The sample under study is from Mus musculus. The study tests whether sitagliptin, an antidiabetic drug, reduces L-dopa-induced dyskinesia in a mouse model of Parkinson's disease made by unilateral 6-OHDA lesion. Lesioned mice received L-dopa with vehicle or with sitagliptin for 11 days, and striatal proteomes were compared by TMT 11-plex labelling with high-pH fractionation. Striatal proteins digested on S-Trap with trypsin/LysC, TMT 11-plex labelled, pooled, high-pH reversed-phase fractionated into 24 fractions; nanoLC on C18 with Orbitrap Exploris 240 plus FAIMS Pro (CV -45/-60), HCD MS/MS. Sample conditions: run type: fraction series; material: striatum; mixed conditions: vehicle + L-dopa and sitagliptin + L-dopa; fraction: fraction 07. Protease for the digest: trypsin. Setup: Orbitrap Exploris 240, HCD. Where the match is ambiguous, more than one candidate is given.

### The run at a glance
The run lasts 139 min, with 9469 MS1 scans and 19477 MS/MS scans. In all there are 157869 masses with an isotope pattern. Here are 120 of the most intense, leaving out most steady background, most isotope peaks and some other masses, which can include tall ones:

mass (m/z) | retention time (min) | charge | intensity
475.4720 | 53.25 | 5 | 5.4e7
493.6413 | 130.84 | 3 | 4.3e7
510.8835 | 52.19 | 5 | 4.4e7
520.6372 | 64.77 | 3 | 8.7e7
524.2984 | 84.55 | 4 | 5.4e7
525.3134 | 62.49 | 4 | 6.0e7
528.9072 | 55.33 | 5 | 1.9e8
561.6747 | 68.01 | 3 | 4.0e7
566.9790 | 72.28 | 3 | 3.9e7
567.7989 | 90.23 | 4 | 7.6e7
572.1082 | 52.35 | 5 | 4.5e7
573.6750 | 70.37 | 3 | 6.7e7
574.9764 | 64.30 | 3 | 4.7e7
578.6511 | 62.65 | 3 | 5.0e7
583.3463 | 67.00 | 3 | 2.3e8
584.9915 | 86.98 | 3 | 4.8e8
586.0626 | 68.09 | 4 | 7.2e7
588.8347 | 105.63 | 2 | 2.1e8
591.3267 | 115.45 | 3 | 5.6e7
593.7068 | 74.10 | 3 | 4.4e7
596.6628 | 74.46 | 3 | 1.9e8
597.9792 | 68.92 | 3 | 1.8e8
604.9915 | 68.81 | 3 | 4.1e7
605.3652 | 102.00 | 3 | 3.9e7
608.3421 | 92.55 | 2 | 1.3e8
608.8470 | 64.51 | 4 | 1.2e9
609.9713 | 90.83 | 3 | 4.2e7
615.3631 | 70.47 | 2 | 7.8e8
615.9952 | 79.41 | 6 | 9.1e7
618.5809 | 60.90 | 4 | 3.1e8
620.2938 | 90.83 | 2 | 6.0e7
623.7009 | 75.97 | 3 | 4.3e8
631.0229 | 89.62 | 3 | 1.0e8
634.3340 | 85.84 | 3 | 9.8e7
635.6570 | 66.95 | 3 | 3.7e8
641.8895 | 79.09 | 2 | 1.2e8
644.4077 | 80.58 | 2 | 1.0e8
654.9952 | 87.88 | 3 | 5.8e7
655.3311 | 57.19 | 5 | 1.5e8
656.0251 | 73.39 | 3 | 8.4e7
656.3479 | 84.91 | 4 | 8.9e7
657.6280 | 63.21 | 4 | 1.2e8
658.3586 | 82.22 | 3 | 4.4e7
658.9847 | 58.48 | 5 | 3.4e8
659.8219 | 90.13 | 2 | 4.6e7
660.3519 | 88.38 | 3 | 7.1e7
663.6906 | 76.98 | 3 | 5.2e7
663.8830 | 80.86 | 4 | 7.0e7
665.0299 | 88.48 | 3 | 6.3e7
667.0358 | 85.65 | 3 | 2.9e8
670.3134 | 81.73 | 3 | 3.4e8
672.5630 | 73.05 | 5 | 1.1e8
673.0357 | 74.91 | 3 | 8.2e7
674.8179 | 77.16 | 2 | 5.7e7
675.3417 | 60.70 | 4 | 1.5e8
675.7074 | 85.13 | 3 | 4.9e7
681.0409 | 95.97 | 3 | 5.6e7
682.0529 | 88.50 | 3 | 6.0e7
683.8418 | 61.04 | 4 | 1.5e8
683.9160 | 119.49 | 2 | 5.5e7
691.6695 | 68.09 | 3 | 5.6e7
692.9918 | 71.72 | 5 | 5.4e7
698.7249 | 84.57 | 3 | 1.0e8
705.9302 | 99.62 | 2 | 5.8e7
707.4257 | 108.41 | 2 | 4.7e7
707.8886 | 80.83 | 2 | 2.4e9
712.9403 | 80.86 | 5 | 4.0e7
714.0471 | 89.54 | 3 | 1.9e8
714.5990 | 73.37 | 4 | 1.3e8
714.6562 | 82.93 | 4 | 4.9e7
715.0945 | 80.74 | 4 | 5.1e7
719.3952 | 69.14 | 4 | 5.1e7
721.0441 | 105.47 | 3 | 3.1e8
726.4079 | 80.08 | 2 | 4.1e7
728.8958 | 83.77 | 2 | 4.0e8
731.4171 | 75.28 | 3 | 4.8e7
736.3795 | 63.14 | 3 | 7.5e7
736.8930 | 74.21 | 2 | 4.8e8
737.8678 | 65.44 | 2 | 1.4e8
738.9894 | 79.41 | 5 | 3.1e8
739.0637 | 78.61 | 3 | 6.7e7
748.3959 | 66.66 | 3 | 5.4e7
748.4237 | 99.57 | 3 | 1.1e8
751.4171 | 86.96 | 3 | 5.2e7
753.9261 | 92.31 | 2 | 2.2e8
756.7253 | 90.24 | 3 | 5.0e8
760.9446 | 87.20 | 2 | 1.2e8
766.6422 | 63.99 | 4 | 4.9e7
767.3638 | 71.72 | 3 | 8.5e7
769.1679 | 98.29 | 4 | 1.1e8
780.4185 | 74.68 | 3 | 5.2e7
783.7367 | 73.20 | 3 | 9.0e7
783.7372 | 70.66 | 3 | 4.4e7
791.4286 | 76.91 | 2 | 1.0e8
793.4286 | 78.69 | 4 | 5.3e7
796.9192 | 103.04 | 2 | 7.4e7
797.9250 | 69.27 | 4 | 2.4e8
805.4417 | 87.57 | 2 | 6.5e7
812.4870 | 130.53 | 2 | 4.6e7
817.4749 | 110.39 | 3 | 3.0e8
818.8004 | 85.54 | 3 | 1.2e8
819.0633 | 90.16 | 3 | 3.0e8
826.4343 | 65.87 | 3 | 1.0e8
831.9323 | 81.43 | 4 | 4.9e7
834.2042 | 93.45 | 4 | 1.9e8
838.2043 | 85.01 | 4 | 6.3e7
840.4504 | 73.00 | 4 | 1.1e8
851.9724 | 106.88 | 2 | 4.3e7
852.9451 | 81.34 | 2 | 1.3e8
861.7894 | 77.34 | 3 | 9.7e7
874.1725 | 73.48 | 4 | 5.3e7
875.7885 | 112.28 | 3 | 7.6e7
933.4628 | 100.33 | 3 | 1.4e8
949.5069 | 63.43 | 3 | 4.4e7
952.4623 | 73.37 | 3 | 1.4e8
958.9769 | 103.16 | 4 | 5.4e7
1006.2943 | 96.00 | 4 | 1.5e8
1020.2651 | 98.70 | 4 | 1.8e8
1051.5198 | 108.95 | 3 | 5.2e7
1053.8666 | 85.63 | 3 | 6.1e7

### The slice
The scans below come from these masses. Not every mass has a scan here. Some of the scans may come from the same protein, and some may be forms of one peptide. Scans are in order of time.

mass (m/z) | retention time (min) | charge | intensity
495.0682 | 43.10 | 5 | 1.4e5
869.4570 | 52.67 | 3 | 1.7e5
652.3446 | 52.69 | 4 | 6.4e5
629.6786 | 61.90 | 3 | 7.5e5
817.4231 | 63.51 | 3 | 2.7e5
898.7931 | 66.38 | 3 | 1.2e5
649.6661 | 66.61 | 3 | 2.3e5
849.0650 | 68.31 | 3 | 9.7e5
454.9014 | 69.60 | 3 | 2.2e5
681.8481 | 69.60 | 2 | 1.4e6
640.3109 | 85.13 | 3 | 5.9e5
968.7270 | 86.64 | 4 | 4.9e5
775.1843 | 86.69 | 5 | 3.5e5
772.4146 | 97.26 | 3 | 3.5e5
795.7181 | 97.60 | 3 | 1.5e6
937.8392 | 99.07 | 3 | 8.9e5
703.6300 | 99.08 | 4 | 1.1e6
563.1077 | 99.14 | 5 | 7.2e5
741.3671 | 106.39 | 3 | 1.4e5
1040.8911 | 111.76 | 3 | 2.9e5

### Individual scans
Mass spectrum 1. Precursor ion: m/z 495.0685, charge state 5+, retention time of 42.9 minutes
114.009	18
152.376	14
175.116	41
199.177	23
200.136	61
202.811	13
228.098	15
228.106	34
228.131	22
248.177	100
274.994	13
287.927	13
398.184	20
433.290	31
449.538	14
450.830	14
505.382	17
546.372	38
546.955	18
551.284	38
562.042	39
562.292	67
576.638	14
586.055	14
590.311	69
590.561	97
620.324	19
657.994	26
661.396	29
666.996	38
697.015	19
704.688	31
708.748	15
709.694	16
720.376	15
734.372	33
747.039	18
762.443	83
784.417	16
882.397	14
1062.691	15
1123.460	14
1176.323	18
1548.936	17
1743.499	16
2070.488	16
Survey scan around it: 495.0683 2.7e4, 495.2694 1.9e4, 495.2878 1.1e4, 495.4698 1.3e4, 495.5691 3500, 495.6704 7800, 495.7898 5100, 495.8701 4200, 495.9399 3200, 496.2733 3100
ID: no peptide assigned

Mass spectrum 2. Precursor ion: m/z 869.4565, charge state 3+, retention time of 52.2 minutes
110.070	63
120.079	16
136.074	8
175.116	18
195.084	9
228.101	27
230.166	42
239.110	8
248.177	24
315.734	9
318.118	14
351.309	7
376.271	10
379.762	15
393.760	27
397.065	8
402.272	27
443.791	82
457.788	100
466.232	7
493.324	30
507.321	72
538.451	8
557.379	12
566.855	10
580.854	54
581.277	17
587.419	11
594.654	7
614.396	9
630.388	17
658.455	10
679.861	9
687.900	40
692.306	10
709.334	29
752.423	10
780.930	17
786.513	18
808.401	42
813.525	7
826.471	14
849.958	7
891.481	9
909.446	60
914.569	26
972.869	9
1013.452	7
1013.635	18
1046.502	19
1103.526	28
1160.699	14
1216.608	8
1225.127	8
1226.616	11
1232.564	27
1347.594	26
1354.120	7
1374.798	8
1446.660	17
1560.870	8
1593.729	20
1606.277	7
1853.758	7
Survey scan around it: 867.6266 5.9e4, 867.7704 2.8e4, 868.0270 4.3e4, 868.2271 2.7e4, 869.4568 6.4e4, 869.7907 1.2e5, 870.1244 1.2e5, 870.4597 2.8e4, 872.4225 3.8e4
ID: (+229.16)-K(+229.16)AQQVFVDEGHTVQFVC(+57.02)R
ID confidence: 99%
Peak labels: 110.070 -> imm H, 120.079 -> imm F, 175.116 -> y1, 195.084 -> GH internal, 230.166 -> whole tag, 239.110 -> HT internal, 318.118 -> y2-NH3, 393.760 -> b3++, 457.788 -> b4++, 466.232 -> HTVQ internal, 507.321 -> b5++, 580.854 -> b6++, 581.277 -> y4, 587.419 -> b1, 630.388 -> b7++, 658.455 -> b2, 687.900 -> b8++, 692.306 -> y5-NH3, 709.334 -> y5, 752.423 -> b9++, 780.930 -> b10++, 786.513 -> b3, 808.401 -> y6, 909.446 -> y7, 914.569 -> b4, 1013.635 -> b5, 1046.502 -> y8, 1103.526 -> y9, 1160.699 -> b6, 1232.564 -> y10, 1347.594 -> y11, 1374.798 -> b8, 1446.660 -> y12, 1593.729 -> y13

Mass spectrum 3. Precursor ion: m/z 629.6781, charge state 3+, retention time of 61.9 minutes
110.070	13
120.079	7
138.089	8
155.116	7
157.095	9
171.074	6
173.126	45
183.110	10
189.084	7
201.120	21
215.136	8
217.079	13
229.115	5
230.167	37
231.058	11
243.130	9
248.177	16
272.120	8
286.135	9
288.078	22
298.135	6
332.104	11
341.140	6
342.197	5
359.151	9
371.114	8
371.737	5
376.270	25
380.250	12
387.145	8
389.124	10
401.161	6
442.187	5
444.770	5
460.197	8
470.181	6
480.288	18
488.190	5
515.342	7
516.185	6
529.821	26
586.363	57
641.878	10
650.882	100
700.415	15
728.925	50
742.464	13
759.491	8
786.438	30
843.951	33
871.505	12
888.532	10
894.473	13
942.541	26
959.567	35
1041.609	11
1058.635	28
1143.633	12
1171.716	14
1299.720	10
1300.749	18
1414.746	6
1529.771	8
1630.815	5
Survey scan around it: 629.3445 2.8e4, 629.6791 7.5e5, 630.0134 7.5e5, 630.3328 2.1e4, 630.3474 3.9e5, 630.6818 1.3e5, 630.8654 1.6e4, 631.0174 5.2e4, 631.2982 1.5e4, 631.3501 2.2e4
ID: VTDDGVELVAENLRK(+229.16)
ID confidence: 99%
Peak labels: 157.095 -> GV internal, 173.126 -> a2, 183.110 -> b2-H2O, 189.084 -> TD-CO internal, 201.120 -> b2, 215.136 -> EL-CO internal, 217.079 -> TD internal, 229.115 -> VE internal, 230.167 -> whole tag, 231.058 -> DD internal, 243.130 -> EL internal, 272.120 -> DGV internal, 286.135 -> GVE internal, 288.078 -> DDG internal, 298.135 -> b3-H2O, 332.104 -> TDD internal, 342.197 -> VEL internal, 371.737 -> y4-NH3++, 376.270 -> y1, 380.250 -> y4++, 387.145 -> DDGV internal, 389.124 -> TDDG internal, 401.161 -> DGVE internal, 444.770 -> y5++, 460.197 -> a5, 470.181 -> b5-H2O, 480.288 -> y6++, 488.190 -> b5, 515.342 -> y2-NH3, 529.821 -> y7++, 586.363 -> y8++, 641.878 -> y9-H2O++, 650.882 -> y9++, 700.415 -> y10++, 728.925 -> y11++, 742.464 -> y4-NH3, 759.491 -> y4, 786.438 -> y12++, 843.951 -> y13++, 871.505 -> y5-NH3, 888.532 -> y5, 894.473 -> y14++, 942.541 -> y6-NH3, 959.567 -> y6, 1041.609 -> y7-NH3, 1058.635 -> y7, 1171.716 -> y8, 1300.749 -> y9

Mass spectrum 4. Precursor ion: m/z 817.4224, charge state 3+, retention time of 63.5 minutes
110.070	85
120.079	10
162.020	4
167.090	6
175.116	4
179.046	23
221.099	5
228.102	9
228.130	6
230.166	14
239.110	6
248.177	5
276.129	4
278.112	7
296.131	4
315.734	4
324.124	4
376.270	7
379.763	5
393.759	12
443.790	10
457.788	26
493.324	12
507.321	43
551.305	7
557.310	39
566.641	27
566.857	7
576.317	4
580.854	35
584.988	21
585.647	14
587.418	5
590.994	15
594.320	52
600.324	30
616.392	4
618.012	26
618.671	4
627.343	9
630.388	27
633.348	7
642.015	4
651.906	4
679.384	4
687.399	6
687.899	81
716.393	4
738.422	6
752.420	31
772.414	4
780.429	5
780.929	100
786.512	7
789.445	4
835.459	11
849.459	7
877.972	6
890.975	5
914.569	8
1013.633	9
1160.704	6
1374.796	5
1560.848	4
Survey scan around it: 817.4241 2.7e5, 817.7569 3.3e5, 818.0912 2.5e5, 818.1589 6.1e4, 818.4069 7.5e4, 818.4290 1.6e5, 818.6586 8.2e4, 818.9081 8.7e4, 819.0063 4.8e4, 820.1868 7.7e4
Relative to scan 2, the neutral mass is about 156.10 Da lighter. Recurring here: scan 2's b5++, b6, b6++, b7++, b8, b8++, b9++ and b10++.
ID: (+229.16)-K(+229.16)AQQVFVDEGHTVQFVC(+57.02)
ID confidence: 99%
Peak labels: 110.070 -> imm H, 120.079 -> imm F, 179.046 -> y1, 221.099 -> HT-H2O internal, 228.130 -> QV internal, 230.166 -> whole tag, 239.110 -> HT internal, 276.129 -> QF internal, 278.112 -> y2, 296.131 -> GHT internal, 324.124 -> EGH internal, 393.759 -> b3++, 457.788 -> b4++, 507.321 -> b5++, 580.854 -> b6++, 587.418 -> b1, 630.388 -> b7++, 679.384 -> b8-NH3++, 687.899 -> b8++, 752.420 -> b9++, 772.414 -> b10-NH3++, 780.929 -> b10++, 786.512 -> b3, 849.459 -> b11++, 890.975 -> b12-H2O++, 914.569 -> b4, 1013.633 -> b5, 1160.704 -> b6, 1374.796 -> b8, 1560.848 -> b10

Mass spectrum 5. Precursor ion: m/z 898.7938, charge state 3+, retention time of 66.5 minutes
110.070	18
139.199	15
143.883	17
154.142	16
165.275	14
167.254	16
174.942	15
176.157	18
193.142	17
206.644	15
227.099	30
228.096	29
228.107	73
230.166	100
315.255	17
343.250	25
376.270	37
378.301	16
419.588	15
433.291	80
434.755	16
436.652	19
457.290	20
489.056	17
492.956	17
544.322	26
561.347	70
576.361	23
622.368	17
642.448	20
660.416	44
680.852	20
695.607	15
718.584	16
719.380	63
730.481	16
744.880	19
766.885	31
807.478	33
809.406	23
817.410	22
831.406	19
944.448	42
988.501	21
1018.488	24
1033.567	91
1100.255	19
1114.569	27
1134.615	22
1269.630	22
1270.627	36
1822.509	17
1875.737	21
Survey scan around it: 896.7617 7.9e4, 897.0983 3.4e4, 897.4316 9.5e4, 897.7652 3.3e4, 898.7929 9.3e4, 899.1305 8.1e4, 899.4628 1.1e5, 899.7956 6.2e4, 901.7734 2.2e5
ID: (+229.16)-LNFN(+0.98)RQQPTC(+57.02)ATPEFVQGK(+229.16)
ID confidence: 98%
Peak labels: 230.166 -> whole tag, 315.255 -> a1, 343.250 -> b1, 376.270 -> y1, 433.291 -> y2, 457.290 -> b2, 544.322 -> y3-NH3, 561.347 -> y3, 576.361 -> a3, 660.416 -> y4, 719.380 -> b4, 807.478 -> y5, 831.406 -> b12++, 944.448 -> b14++, 988.501 -> y15++, 1033.567 -> y7, 1114.569 -> b7-NH3, 1134.615 -> y8

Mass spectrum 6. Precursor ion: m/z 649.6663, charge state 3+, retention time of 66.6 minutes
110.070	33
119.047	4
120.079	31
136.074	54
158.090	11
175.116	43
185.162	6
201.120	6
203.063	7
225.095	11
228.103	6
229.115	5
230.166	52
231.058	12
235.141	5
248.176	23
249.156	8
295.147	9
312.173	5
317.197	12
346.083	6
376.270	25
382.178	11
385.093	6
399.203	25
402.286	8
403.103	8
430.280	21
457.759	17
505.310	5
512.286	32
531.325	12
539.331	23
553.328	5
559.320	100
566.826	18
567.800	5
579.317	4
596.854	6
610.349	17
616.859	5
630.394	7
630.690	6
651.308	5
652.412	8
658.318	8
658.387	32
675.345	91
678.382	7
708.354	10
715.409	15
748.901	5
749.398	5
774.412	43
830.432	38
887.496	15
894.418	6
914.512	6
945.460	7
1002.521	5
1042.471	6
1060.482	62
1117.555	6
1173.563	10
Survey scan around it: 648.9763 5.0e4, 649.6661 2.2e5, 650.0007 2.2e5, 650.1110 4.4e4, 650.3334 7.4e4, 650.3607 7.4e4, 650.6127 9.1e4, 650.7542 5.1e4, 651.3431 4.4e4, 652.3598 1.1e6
ID: (+229.16)-SLEVGDN(+0.98)DLVYISHR
ID confidence: 99%
Peak labels: 110.070 -> imm H, 136.074 -> imm Y, 158.090 -> y1-NH3, 175.116 -> y1, 201.120 -> IS internal, 203.063 -> DN(+0.98)-CO internal, 225.095 -> SH internal, 229.115 -> EV internal, 230.166 -> whole tag, 231.058 -> DN(+0.98) internal, 295.147 -> y2-NH3, 312.173 -> y2, 317.197 -> b1, 346.083 -> DN(+0.98)D internal, 382.178 -> y3-NH3, 399.203 -> y3, 402.286 -> a2, 403.103 -> GDN(+0.98)D internal, 430.280 -> b2, 512.286 -> y4, 531.325 -> a3, 559.320 -> b3, 630.394 -> a4, 658.318 -> y5-NH3, 658.387 -> b4, 675.345 -> y5, 715.409 -> b5, 774.412 -> y6, 830.432 -> b6, 887.496 -> y7, 945.460 -> b7, 1002.521 -> y8, 1042.471 -> b8-H2O, 1060.482 -> b8, 1117.555 -> y9, 1173.563 -> b9

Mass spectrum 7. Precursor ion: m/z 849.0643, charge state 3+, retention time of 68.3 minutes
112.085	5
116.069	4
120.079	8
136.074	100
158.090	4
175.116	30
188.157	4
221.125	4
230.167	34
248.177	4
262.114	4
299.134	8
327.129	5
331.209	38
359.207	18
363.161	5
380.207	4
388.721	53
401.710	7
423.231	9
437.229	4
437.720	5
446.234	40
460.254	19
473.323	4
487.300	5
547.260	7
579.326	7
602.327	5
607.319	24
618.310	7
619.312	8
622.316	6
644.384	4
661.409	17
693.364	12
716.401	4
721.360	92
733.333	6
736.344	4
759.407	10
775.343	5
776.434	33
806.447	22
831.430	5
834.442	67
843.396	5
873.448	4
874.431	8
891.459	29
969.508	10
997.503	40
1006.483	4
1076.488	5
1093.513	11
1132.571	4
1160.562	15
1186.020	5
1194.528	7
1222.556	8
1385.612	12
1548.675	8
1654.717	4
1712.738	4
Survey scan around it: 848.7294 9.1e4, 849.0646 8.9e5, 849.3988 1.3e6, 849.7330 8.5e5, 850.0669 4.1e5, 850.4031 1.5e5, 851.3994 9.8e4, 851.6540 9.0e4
ID: (+229.16)-ETFNLYYYESDN(+0.98)DK(+229.16)ER
ID confidence: 99%
Peak labels: 112.085 -> imm R-NH3, 120.079 -> imm F, 136.074 -> imm Y, 158.090 -> y1-NH3, 175.116 -> y1, 230.167 -> whole tag, 262.114 -> FN internal, 299.134 -> YY-CO internal, 327.129 -> YY internal, 331.209 -> y3++, 359.207 -> b1, 363.161 -> TFN internal, 380.207 -> y4-NH3++, 388.721 -> y4++, 437.229 -> y5-H2O++, 437.720 -> y5-NH3++, 446.234 -> y5++, 460.254 -> b2, 487.300 -> K(+229.16)E internal, 547.260 -> y7++, 579.326 -> a3, 602.327 -> DK(+229.16)E internal, 607.319 -> b3, 644.384 -> y3-NH3, 661.409 -> y3, 693.364 -> a4, 721.360 -> b4, 759.407 -> y4-NH3, 776.434 -> y4, 806.447 -> a5, 834.442 -> b5, 873.448 -> y5-H2O, 874.431 -> y5-NH3, 891.459 -> y5, 969.508 -> a6, 997.503 -> b6, 1006.483 -> y6, 1076.488 -> y7-NH3, 1093.513 -> y7, 1132.571 -> a7, 1160.562 -> b7, 1222.556 -> y8, 1385.612 -> y9, 1548.675 -> y10, 1654.717 -> b11

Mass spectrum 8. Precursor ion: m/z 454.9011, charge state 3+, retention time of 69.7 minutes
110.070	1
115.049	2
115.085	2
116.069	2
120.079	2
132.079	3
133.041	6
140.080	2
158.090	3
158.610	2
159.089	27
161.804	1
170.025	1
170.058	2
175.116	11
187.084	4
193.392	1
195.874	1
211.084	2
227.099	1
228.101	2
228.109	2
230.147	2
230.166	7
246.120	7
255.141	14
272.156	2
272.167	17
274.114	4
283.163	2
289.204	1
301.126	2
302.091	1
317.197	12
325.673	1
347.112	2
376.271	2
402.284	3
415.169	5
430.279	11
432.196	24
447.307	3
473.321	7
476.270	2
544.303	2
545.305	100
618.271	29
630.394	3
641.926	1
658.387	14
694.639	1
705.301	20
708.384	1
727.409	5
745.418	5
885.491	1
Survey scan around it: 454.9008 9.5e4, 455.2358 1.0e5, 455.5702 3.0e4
ID: (+229.16)-SLDLSWC(+57.02)PR
ID confidence: 99%
Peak labels: 133.041 -> imm C(cam), 158.090 -> y1-NH3, 159.089 -> imm W, 175.116 -> y1, 230.166 -> whole tag, 246.120 -> SW-CO internal, 255.141 -> y2-NH3, 272.167 -> y2, 274.114 -> SW internal, 289.204 -> a1, 301.126 -> y4-NH3++, 317.197 -> b1, 347.112 -> WC(+57.02) internal, 402.284 -> a2, 415.169 -> y3-NH3, 430.279 -> b2, 432.196 -> y3, 545.305 -> b3, 618.271 -> y4, 630.394 -> a4, 658.387 -> b4, 705.301 -> y5, 727.409 -> b5-H2O, 745.418 -> b5

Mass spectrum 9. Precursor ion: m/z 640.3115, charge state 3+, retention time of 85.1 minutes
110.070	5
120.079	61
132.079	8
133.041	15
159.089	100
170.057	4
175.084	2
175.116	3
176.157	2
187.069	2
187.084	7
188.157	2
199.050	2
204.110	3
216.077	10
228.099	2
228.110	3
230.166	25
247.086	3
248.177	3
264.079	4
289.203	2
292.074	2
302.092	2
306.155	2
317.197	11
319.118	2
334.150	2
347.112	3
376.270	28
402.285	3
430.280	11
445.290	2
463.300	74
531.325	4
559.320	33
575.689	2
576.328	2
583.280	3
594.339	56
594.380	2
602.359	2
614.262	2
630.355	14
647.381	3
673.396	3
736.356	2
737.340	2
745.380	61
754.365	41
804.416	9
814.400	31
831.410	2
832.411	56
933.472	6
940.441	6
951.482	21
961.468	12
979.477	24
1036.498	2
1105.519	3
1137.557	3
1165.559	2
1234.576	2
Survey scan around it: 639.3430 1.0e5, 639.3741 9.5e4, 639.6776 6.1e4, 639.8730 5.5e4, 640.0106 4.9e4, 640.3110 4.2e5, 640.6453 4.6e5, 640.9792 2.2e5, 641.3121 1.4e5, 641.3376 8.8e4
ID: (+229.16)-SIEADSFWC(+57.02)MSK(+229.16)
ID confidence: 99%
Peak labels: 120.079 -> imm F, 133.041 -> imm C(cam), 159.089 -> imm W, 187.069 -> AD internal, 230.166 -> whole tag, 264.079 -> C(+57.02)M-CO internal, 289.203 -> a1, 292.074 -> C(+57.02)M internal, 306.155 -> FW-CO internal, 317.197 -> b1, 319.118 -> WC(+57.02)-CO internal, 334.150 -> FW internal, 347.112 -> WC(+57.02) internal, 376.270 -> y1, 402.285 -> a2, 430.280 -> b2, 445.290 -> y2-H2O, 463.300 -> y2, 531.325 -> a3, 559.320 -> b3, 576.328 -> y3-H2O, 594.339 -> y3, 602.359 -> a4, 630.355 -> b4, 736.356 -> y4-H2O, 737.340 -> y4-NH3, 745.380 -> b5, 754.365 -> y4, 804.416 -> a6, 814.400 -> b6-H2O, 832.411 -> b6, 940.441 -> y5, 951.482 -> a7, 961.468 -> b7-H2O, 979.477 -> b7, 1137.557 -> a8, 1165.559 -> b8

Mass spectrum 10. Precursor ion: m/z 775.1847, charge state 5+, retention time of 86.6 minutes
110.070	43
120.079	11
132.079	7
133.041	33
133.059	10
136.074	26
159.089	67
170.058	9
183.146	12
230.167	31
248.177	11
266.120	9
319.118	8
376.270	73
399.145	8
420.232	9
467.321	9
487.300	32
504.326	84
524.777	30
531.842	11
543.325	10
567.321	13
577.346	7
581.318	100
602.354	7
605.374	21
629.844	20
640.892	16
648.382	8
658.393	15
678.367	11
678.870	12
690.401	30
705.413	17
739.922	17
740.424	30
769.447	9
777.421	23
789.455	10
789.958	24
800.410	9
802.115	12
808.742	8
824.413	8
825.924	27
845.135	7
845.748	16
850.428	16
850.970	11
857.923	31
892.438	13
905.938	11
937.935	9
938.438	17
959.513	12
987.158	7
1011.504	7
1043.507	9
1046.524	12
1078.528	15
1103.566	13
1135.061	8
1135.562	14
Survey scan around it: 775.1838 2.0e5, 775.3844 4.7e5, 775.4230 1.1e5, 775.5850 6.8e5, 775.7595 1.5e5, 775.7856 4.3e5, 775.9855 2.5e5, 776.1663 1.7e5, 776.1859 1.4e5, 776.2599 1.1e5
ID: (+229.16)-AIEEGYRLPPPM(+15.99)DC(+57.02)PIALHQLM(+15.99)LDC(+57.02)WQK(+229.16)
ID confidence: 99%
Peak labels: 110.070 -> imm H, 133.041 -> imm C(cam), 136.074 -> imm Y, 159.089 -> imm W, 230.167 -> whole tag, 266.120 -> HQ internal, 376.270 -> y1, 487.300 -> y2-NH3, 504.326 -> y2, 524.777 -> b7++, 543.325 -> b3, 581.318 -> b8++, 629.844 -> b9++, 678.367 -> b10++, 678.870 -> b10++ isotope, 690.401 -> y3, 800.410 -> b12++, 850.428 -> y4, 857.923 -> b13++, 892.438 -> b6, 937.935 -> b14++, 938.438 -> b14++ isotope, 1078.528 -> b17++, 1135.061 -> b18++, 1135.562 -> b18++ isotope

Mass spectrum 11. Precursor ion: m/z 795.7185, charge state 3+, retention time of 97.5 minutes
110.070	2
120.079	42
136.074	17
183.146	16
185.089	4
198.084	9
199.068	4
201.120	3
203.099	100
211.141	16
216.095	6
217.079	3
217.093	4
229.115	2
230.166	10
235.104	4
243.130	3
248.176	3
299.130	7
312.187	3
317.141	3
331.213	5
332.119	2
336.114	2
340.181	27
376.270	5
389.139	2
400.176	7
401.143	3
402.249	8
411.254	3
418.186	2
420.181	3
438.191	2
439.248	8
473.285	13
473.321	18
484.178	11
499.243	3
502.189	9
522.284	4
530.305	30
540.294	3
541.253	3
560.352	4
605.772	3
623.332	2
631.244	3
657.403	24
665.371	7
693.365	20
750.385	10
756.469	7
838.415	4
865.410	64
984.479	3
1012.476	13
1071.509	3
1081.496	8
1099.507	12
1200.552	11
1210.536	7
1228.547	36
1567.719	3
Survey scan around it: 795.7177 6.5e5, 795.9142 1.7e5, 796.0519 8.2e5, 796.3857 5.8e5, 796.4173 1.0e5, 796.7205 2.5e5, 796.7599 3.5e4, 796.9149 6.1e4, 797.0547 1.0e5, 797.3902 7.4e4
ID: (+229.16)-TAAGYGDFSEPLEVTTNTVPS
ID confidence: 99%
Peak labels: 120.079 -> imm F, 136.074 -> imm Y, 183.146 -> PL-CO internal, 185.089 -> y2-H2O, 198.084 -> TN-H2O internal, 199.068 -> SE-H2O internal, 201.120 -> VT internal, 203.099 -> y2, 211.141 -> PL internal, 216.095 -> TN internal, 217.079 -> SE internal, 217.093 -> FS-H2O internal, 229.115 -> EV internal, 230.166 -> whole tag, 235.104 -> FS internal, 243.130 -> LE internal, 299.130 -> TTN-H2O internal, 317.141 -> TTN internal, 331.213 -> b1, 336.114 -> YGD internal, 340.181 -> EPL internal, 402.249 -> b2, 418.186 -> TTNT internal, 439.248 -> PLEV internal, 473.285 -> b3, 499.243 -> y5-H2O, 530.305 -> b4, 540.294 -> PLEVT internal, 665.371 -> a5, 693.365 -> b5, 750.385 -> b6, 865.410 -> b7, 984.479 -> a8, 1012.476 -> b8, 1071.509 -> a9, 1081.496 -> b9-H2O, 1099.507 -> b9, 1200.552 -> a10, 1210.536 -> b10-H2O, 1228.547 -> b10, 1567.719 -> b13

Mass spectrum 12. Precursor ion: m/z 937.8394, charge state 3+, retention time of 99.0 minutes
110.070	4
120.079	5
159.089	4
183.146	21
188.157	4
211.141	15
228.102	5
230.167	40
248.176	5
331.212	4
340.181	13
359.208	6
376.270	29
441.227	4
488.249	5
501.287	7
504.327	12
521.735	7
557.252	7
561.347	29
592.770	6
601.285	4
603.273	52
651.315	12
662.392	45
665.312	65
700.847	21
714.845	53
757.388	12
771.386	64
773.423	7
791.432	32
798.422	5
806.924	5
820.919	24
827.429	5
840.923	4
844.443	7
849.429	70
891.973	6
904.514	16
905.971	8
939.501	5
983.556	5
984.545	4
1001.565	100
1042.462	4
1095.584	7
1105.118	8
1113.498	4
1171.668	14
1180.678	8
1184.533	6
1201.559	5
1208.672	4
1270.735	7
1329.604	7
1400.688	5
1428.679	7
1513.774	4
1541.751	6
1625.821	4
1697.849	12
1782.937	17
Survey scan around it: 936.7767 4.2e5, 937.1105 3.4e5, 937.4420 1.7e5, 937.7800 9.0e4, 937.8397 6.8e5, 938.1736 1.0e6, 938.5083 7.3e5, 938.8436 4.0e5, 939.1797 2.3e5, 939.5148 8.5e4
ID: (+229.16)-EEDWRNAAQVLVGIPLETGQK(+229.16)
ID confidence: 99%
Peak labels: 159.089 -> imm W, 183.146 -> IP-CO internal, 211.141 -> IP internal, 230.167 -> whole tag, 331.212 -> a1, 340.181 -> PLE internal, 359.208 -> b1, 376.270 -> y1, 441.227 -> PLET internal, 488.249 -> b2, 501.287 -> y7++, 504.327 -> y2, 521.735 -> b6-NH3++, 557.252 -> b7-NH3++, 561.347 -> y3, 592.770 -> b8-NH3++, 601.285 -> b8++, 603.273 -> b3, 662.392 -> y4, 665.312 -> b9++, 714.845 -> b10++, 771.386 -> b11++, 773.423 -> y5-H2O, 791.432 -> y5, 820.919 -> b12++, 840.923 -> b13-NH3++, 849.429 -> b13++, 904.514 -> y6, 905.971 -> b14++, 983.556 -> y7-H2O, 984.545 -> y7-NH3, 1001.565 -> y7, 1042.462 -> b6-NH3, 1105.118 -> y18++, 1113.498 -> b7-NH3, 1171.668 -> y9, 1184.533 -> b8-NH3, 1201.559 -> b8, 1270.735 -> y10, 1329.604 -> b9, 1400.688 -> a10, 1428.679 -> b10, 1513.774 -> a11, 1541.751 -> b11, 1697.849 -> b13

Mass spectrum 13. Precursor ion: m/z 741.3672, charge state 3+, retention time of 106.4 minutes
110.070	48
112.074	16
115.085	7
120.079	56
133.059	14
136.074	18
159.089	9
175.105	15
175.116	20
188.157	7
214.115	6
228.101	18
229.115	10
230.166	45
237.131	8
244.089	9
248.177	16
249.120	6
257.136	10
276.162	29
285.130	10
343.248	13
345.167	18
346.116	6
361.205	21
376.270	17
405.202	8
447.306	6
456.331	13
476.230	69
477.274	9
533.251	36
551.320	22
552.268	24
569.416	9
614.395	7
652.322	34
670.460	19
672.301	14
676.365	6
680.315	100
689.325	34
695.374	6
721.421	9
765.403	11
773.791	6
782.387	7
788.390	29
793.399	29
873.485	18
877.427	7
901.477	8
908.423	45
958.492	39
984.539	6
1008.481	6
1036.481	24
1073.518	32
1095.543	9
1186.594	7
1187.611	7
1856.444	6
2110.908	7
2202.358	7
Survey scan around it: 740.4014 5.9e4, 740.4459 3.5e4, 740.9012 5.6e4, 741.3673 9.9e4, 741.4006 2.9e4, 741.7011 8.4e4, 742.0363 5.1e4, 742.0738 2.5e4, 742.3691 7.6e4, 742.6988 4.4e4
ID: (+229.16)-MN(+0.98)GFIDQIDGIVHFETR
ID confidence: 99%
Peak labels: 110.070 -> imm H, 120.079 -> imm F, 175.116 -> y1, 229.115 -> ID internal, 230.166 -> whole tag, 237.131 -> VH internal, 244.089 -> DQ internal, 257.136 -> HF-CO internal, 276.162 -> y2, 285.130 -> HF internal, 345.167 -> y5++, 361.205 -> b1, 405.202 -> y3, 476.230 -> b2, 533.251 -> b3, 552.268 -> y4, 652.322 -> a4, 672.301 -> y5-NH3, 680.315 -> b4, 689.325 -> y5, 765.403 -> a5, 788.390 -> y6, 793.399 -> b5, 901.477 -> y7, 908.423 -> b6, 958.492 -> y8, 1008.481 -> a7, 1036.481 -> b7, 1073.518 -> y9, 1186.594 -> y10

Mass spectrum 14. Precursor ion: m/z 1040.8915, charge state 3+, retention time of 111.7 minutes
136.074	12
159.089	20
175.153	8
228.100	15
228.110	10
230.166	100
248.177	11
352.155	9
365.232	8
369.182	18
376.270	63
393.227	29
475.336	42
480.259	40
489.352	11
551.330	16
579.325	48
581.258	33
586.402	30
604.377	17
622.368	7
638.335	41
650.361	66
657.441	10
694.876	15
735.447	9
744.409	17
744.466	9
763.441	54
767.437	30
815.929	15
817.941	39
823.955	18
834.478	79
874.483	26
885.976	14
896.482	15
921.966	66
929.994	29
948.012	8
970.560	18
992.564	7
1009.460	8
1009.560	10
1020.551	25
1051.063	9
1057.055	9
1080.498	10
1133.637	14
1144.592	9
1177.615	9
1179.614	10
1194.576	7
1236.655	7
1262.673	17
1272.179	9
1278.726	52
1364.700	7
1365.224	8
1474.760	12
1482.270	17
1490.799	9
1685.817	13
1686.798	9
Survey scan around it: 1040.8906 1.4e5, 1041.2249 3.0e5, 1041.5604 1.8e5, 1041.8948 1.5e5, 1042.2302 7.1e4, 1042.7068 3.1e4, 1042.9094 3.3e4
ID: (+229.16)-YSVALAWLEPDRPN(+0.98)GVILEYEVK(+229.16)
ID confidence: 99%
Peak labels: 136.074 -> imm Y, 159.089 -> imm W, 230.166 -> whole tag, 365.232 -> a1, 369.182 -> PDR internal, 376.270 -> y1, 393.227 -> b1, 475.336 -> y2, 480.259 -> b2, 551.330 -> a3, 579.325 -> b3, 581.258 -> PDRPN(+0.98) internal, 604.377 -> y3, 622.368 -> a4, 650.361 -> b4, 735.447 -> a5, 763.441 -> b5, 767.437 -> y4, 815.929 -> b12++, 823.955 -> y12++, 834.478 -> b6, 896.482 -> y5, 921.966 -> b14++, 929.994 -> y14++, 992.564 -> a7, 1009.560 -> y6, 1020.551 -> b7, 1051.063 -> y16++, 1133.637 -> b8, 1177.615 -> b19++, 1179.614 -> y18++, 1262.673 -> b9, 1278.726 -> y9, 1474.760 -> b11, 1490.799 -> y11

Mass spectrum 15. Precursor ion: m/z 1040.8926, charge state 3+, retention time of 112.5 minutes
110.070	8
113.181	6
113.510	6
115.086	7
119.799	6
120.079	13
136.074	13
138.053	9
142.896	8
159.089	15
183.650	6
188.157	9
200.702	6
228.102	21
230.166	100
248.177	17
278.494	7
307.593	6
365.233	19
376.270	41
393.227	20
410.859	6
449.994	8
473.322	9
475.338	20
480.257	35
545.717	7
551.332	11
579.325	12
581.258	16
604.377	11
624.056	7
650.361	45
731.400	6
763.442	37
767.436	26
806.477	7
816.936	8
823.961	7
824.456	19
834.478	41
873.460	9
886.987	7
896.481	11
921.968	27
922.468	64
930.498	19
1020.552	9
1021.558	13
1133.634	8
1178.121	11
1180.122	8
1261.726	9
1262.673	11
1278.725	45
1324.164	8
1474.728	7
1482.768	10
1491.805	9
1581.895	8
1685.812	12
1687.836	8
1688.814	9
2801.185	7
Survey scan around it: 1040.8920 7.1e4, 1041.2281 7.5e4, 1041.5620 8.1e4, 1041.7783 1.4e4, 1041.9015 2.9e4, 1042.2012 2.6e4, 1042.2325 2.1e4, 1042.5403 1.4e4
Same precursor as scan 14. Shared peaks include that scan's b14++, y1, y2, y3, y4, y5, y9 and y12++.
ID: (+229.16)-YSVALAWLEPDRPN(+0.98)GVILEYEVK(+229.16)
ID confidence: 90%
Peak labels: 136.074 -> imm Y, 159.089 -> imm W, 230.166 -> whole tag, 365.233 -> a1, 376.270 -> y1, 393.227 -> b1, 475.338 -> y2, 480.257 -> b2, 551.332 -> a3, 579.325 -> b3, 581.258 -> PDRPN(+0.98) internal, 604.377 -> y3, 650.361 -> b4, 763.442 -> b5, 767.436 -> y4, 823.961 -> y12++, 834.478 -> b6, 896.481 -> y5, 921.968 -> b14++, 1020.552 -> b7, 1133.634 -> b8, 1262.673 -> y20-H2O++, 1278.725 -> y9

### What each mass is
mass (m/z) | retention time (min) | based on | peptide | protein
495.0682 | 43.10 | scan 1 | unknown | -
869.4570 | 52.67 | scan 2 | (+229.16)-K(+229.16)AQQVFVDEGHTVQFVC(+57.02)R | Lingo1
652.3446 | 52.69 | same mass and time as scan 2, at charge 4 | (+229.16)-K(+229.16)AQQVFVDEGHTVQFVC(+57.02)R | Lingo1
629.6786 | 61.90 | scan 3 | VTDDGVELVAENLRK(+229.16) | Fbxl16
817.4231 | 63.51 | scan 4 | (+229.16)-K(+229.16)AQQVFVDEGHTVQFVC(+57.02) | Lingo1
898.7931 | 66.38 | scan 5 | (+229.16)-LNFN(+0.98)RQQPTC(+57.02)ATPEFVQGK(+229.16) | Lingo1
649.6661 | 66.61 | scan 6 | (+229.16)-SLEVGDN(+0.98)DLVYISHR | Lingo1 (or a close relative)
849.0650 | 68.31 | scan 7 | (+229.16)-ETFNLYYYESDN(+0.98)DK(+229.16)ER | Epha4
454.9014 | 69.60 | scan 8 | (+229.16)-SLDLSWC(+57.02)PR | Fbxl16
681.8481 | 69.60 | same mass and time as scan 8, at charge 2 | (+229.16)-SLDLSWC(+57.02)PR | Fbxl16
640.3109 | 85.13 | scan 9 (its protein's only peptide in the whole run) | (+229.16)-SIEADSFWC(+57.02)MSK(+229.16) | Tbc1d22b (rests on one peptide)
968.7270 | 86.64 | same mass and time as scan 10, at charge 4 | (+229.16)-AIEEGYRLPPPM(+15.99)DC(+57.02)PIALHQLM(+15.99)LDC(+57.02)WQK(+229.16) | Epha4
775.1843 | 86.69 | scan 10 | (+229.16)-AIEEGYRLPPPM(+15.99)DC(+57.02)PIALHQLM(+15.99)LDC(+57.02)WQK(+229.16) | Epha4
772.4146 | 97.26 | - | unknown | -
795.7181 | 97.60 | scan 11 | (+229.16)-TAAGYGDFSEPLEVTTNTVPS | Epha4
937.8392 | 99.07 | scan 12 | (+229.16)-EEDWRNAAQVLVGIPLETGQK(+229.16) | Cops4
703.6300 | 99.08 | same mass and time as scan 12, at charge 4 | (+229.16)-EEDWRNAAQVLVGIPLETGQK(+229.16) | Cops4
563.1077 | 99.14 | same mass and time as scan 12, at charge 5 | (+229.16)-EEDWRNAAQVLVGIPLETGQK(+229.16) | Cops4
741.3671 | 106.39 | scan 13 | (+229.16)-MN(+0.98)GFIDQIDGIVHFETR | Cops4
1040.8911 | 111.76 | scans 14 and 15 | (+229.16)-YSVALAWLEPDRPN(+0.98)GVILEYEVK(+229.16) | Epha4

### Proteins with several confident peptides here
- Scans 2, 4, 5 and 6: 4 peptides of Leucine-rich repeat and immunoglobulin-like domain-containing nogo receptor-interacting protein 1 (Lingo1, Q9D1T0). These scans cover residues 165-179, 381-399 and 424-441 of its 614 residues. 1 of the peptides could also come from a close relative.
- Scans 3 and 8: 2 peptides of F-box/LRR-repeat protein 16 (Fbxl16, A2RT62). These scans cover residues 333-347 and 350-358 of its 479 residues.
- Scans 7, 10, 11, 14 and 15: 4 peptides of Ephrin type-A receptor 4 (Epha4, Q03137). These scans cover residues 120-135, 455-477, 517-537 and 836-863 of its 986 residues.
- Scans 12 and 13: 2 peptides of COP9 signalosome complex subunit 4 (Cops4, O88544). These scans cover residues 117-137 and 348-364 of its 406 residues.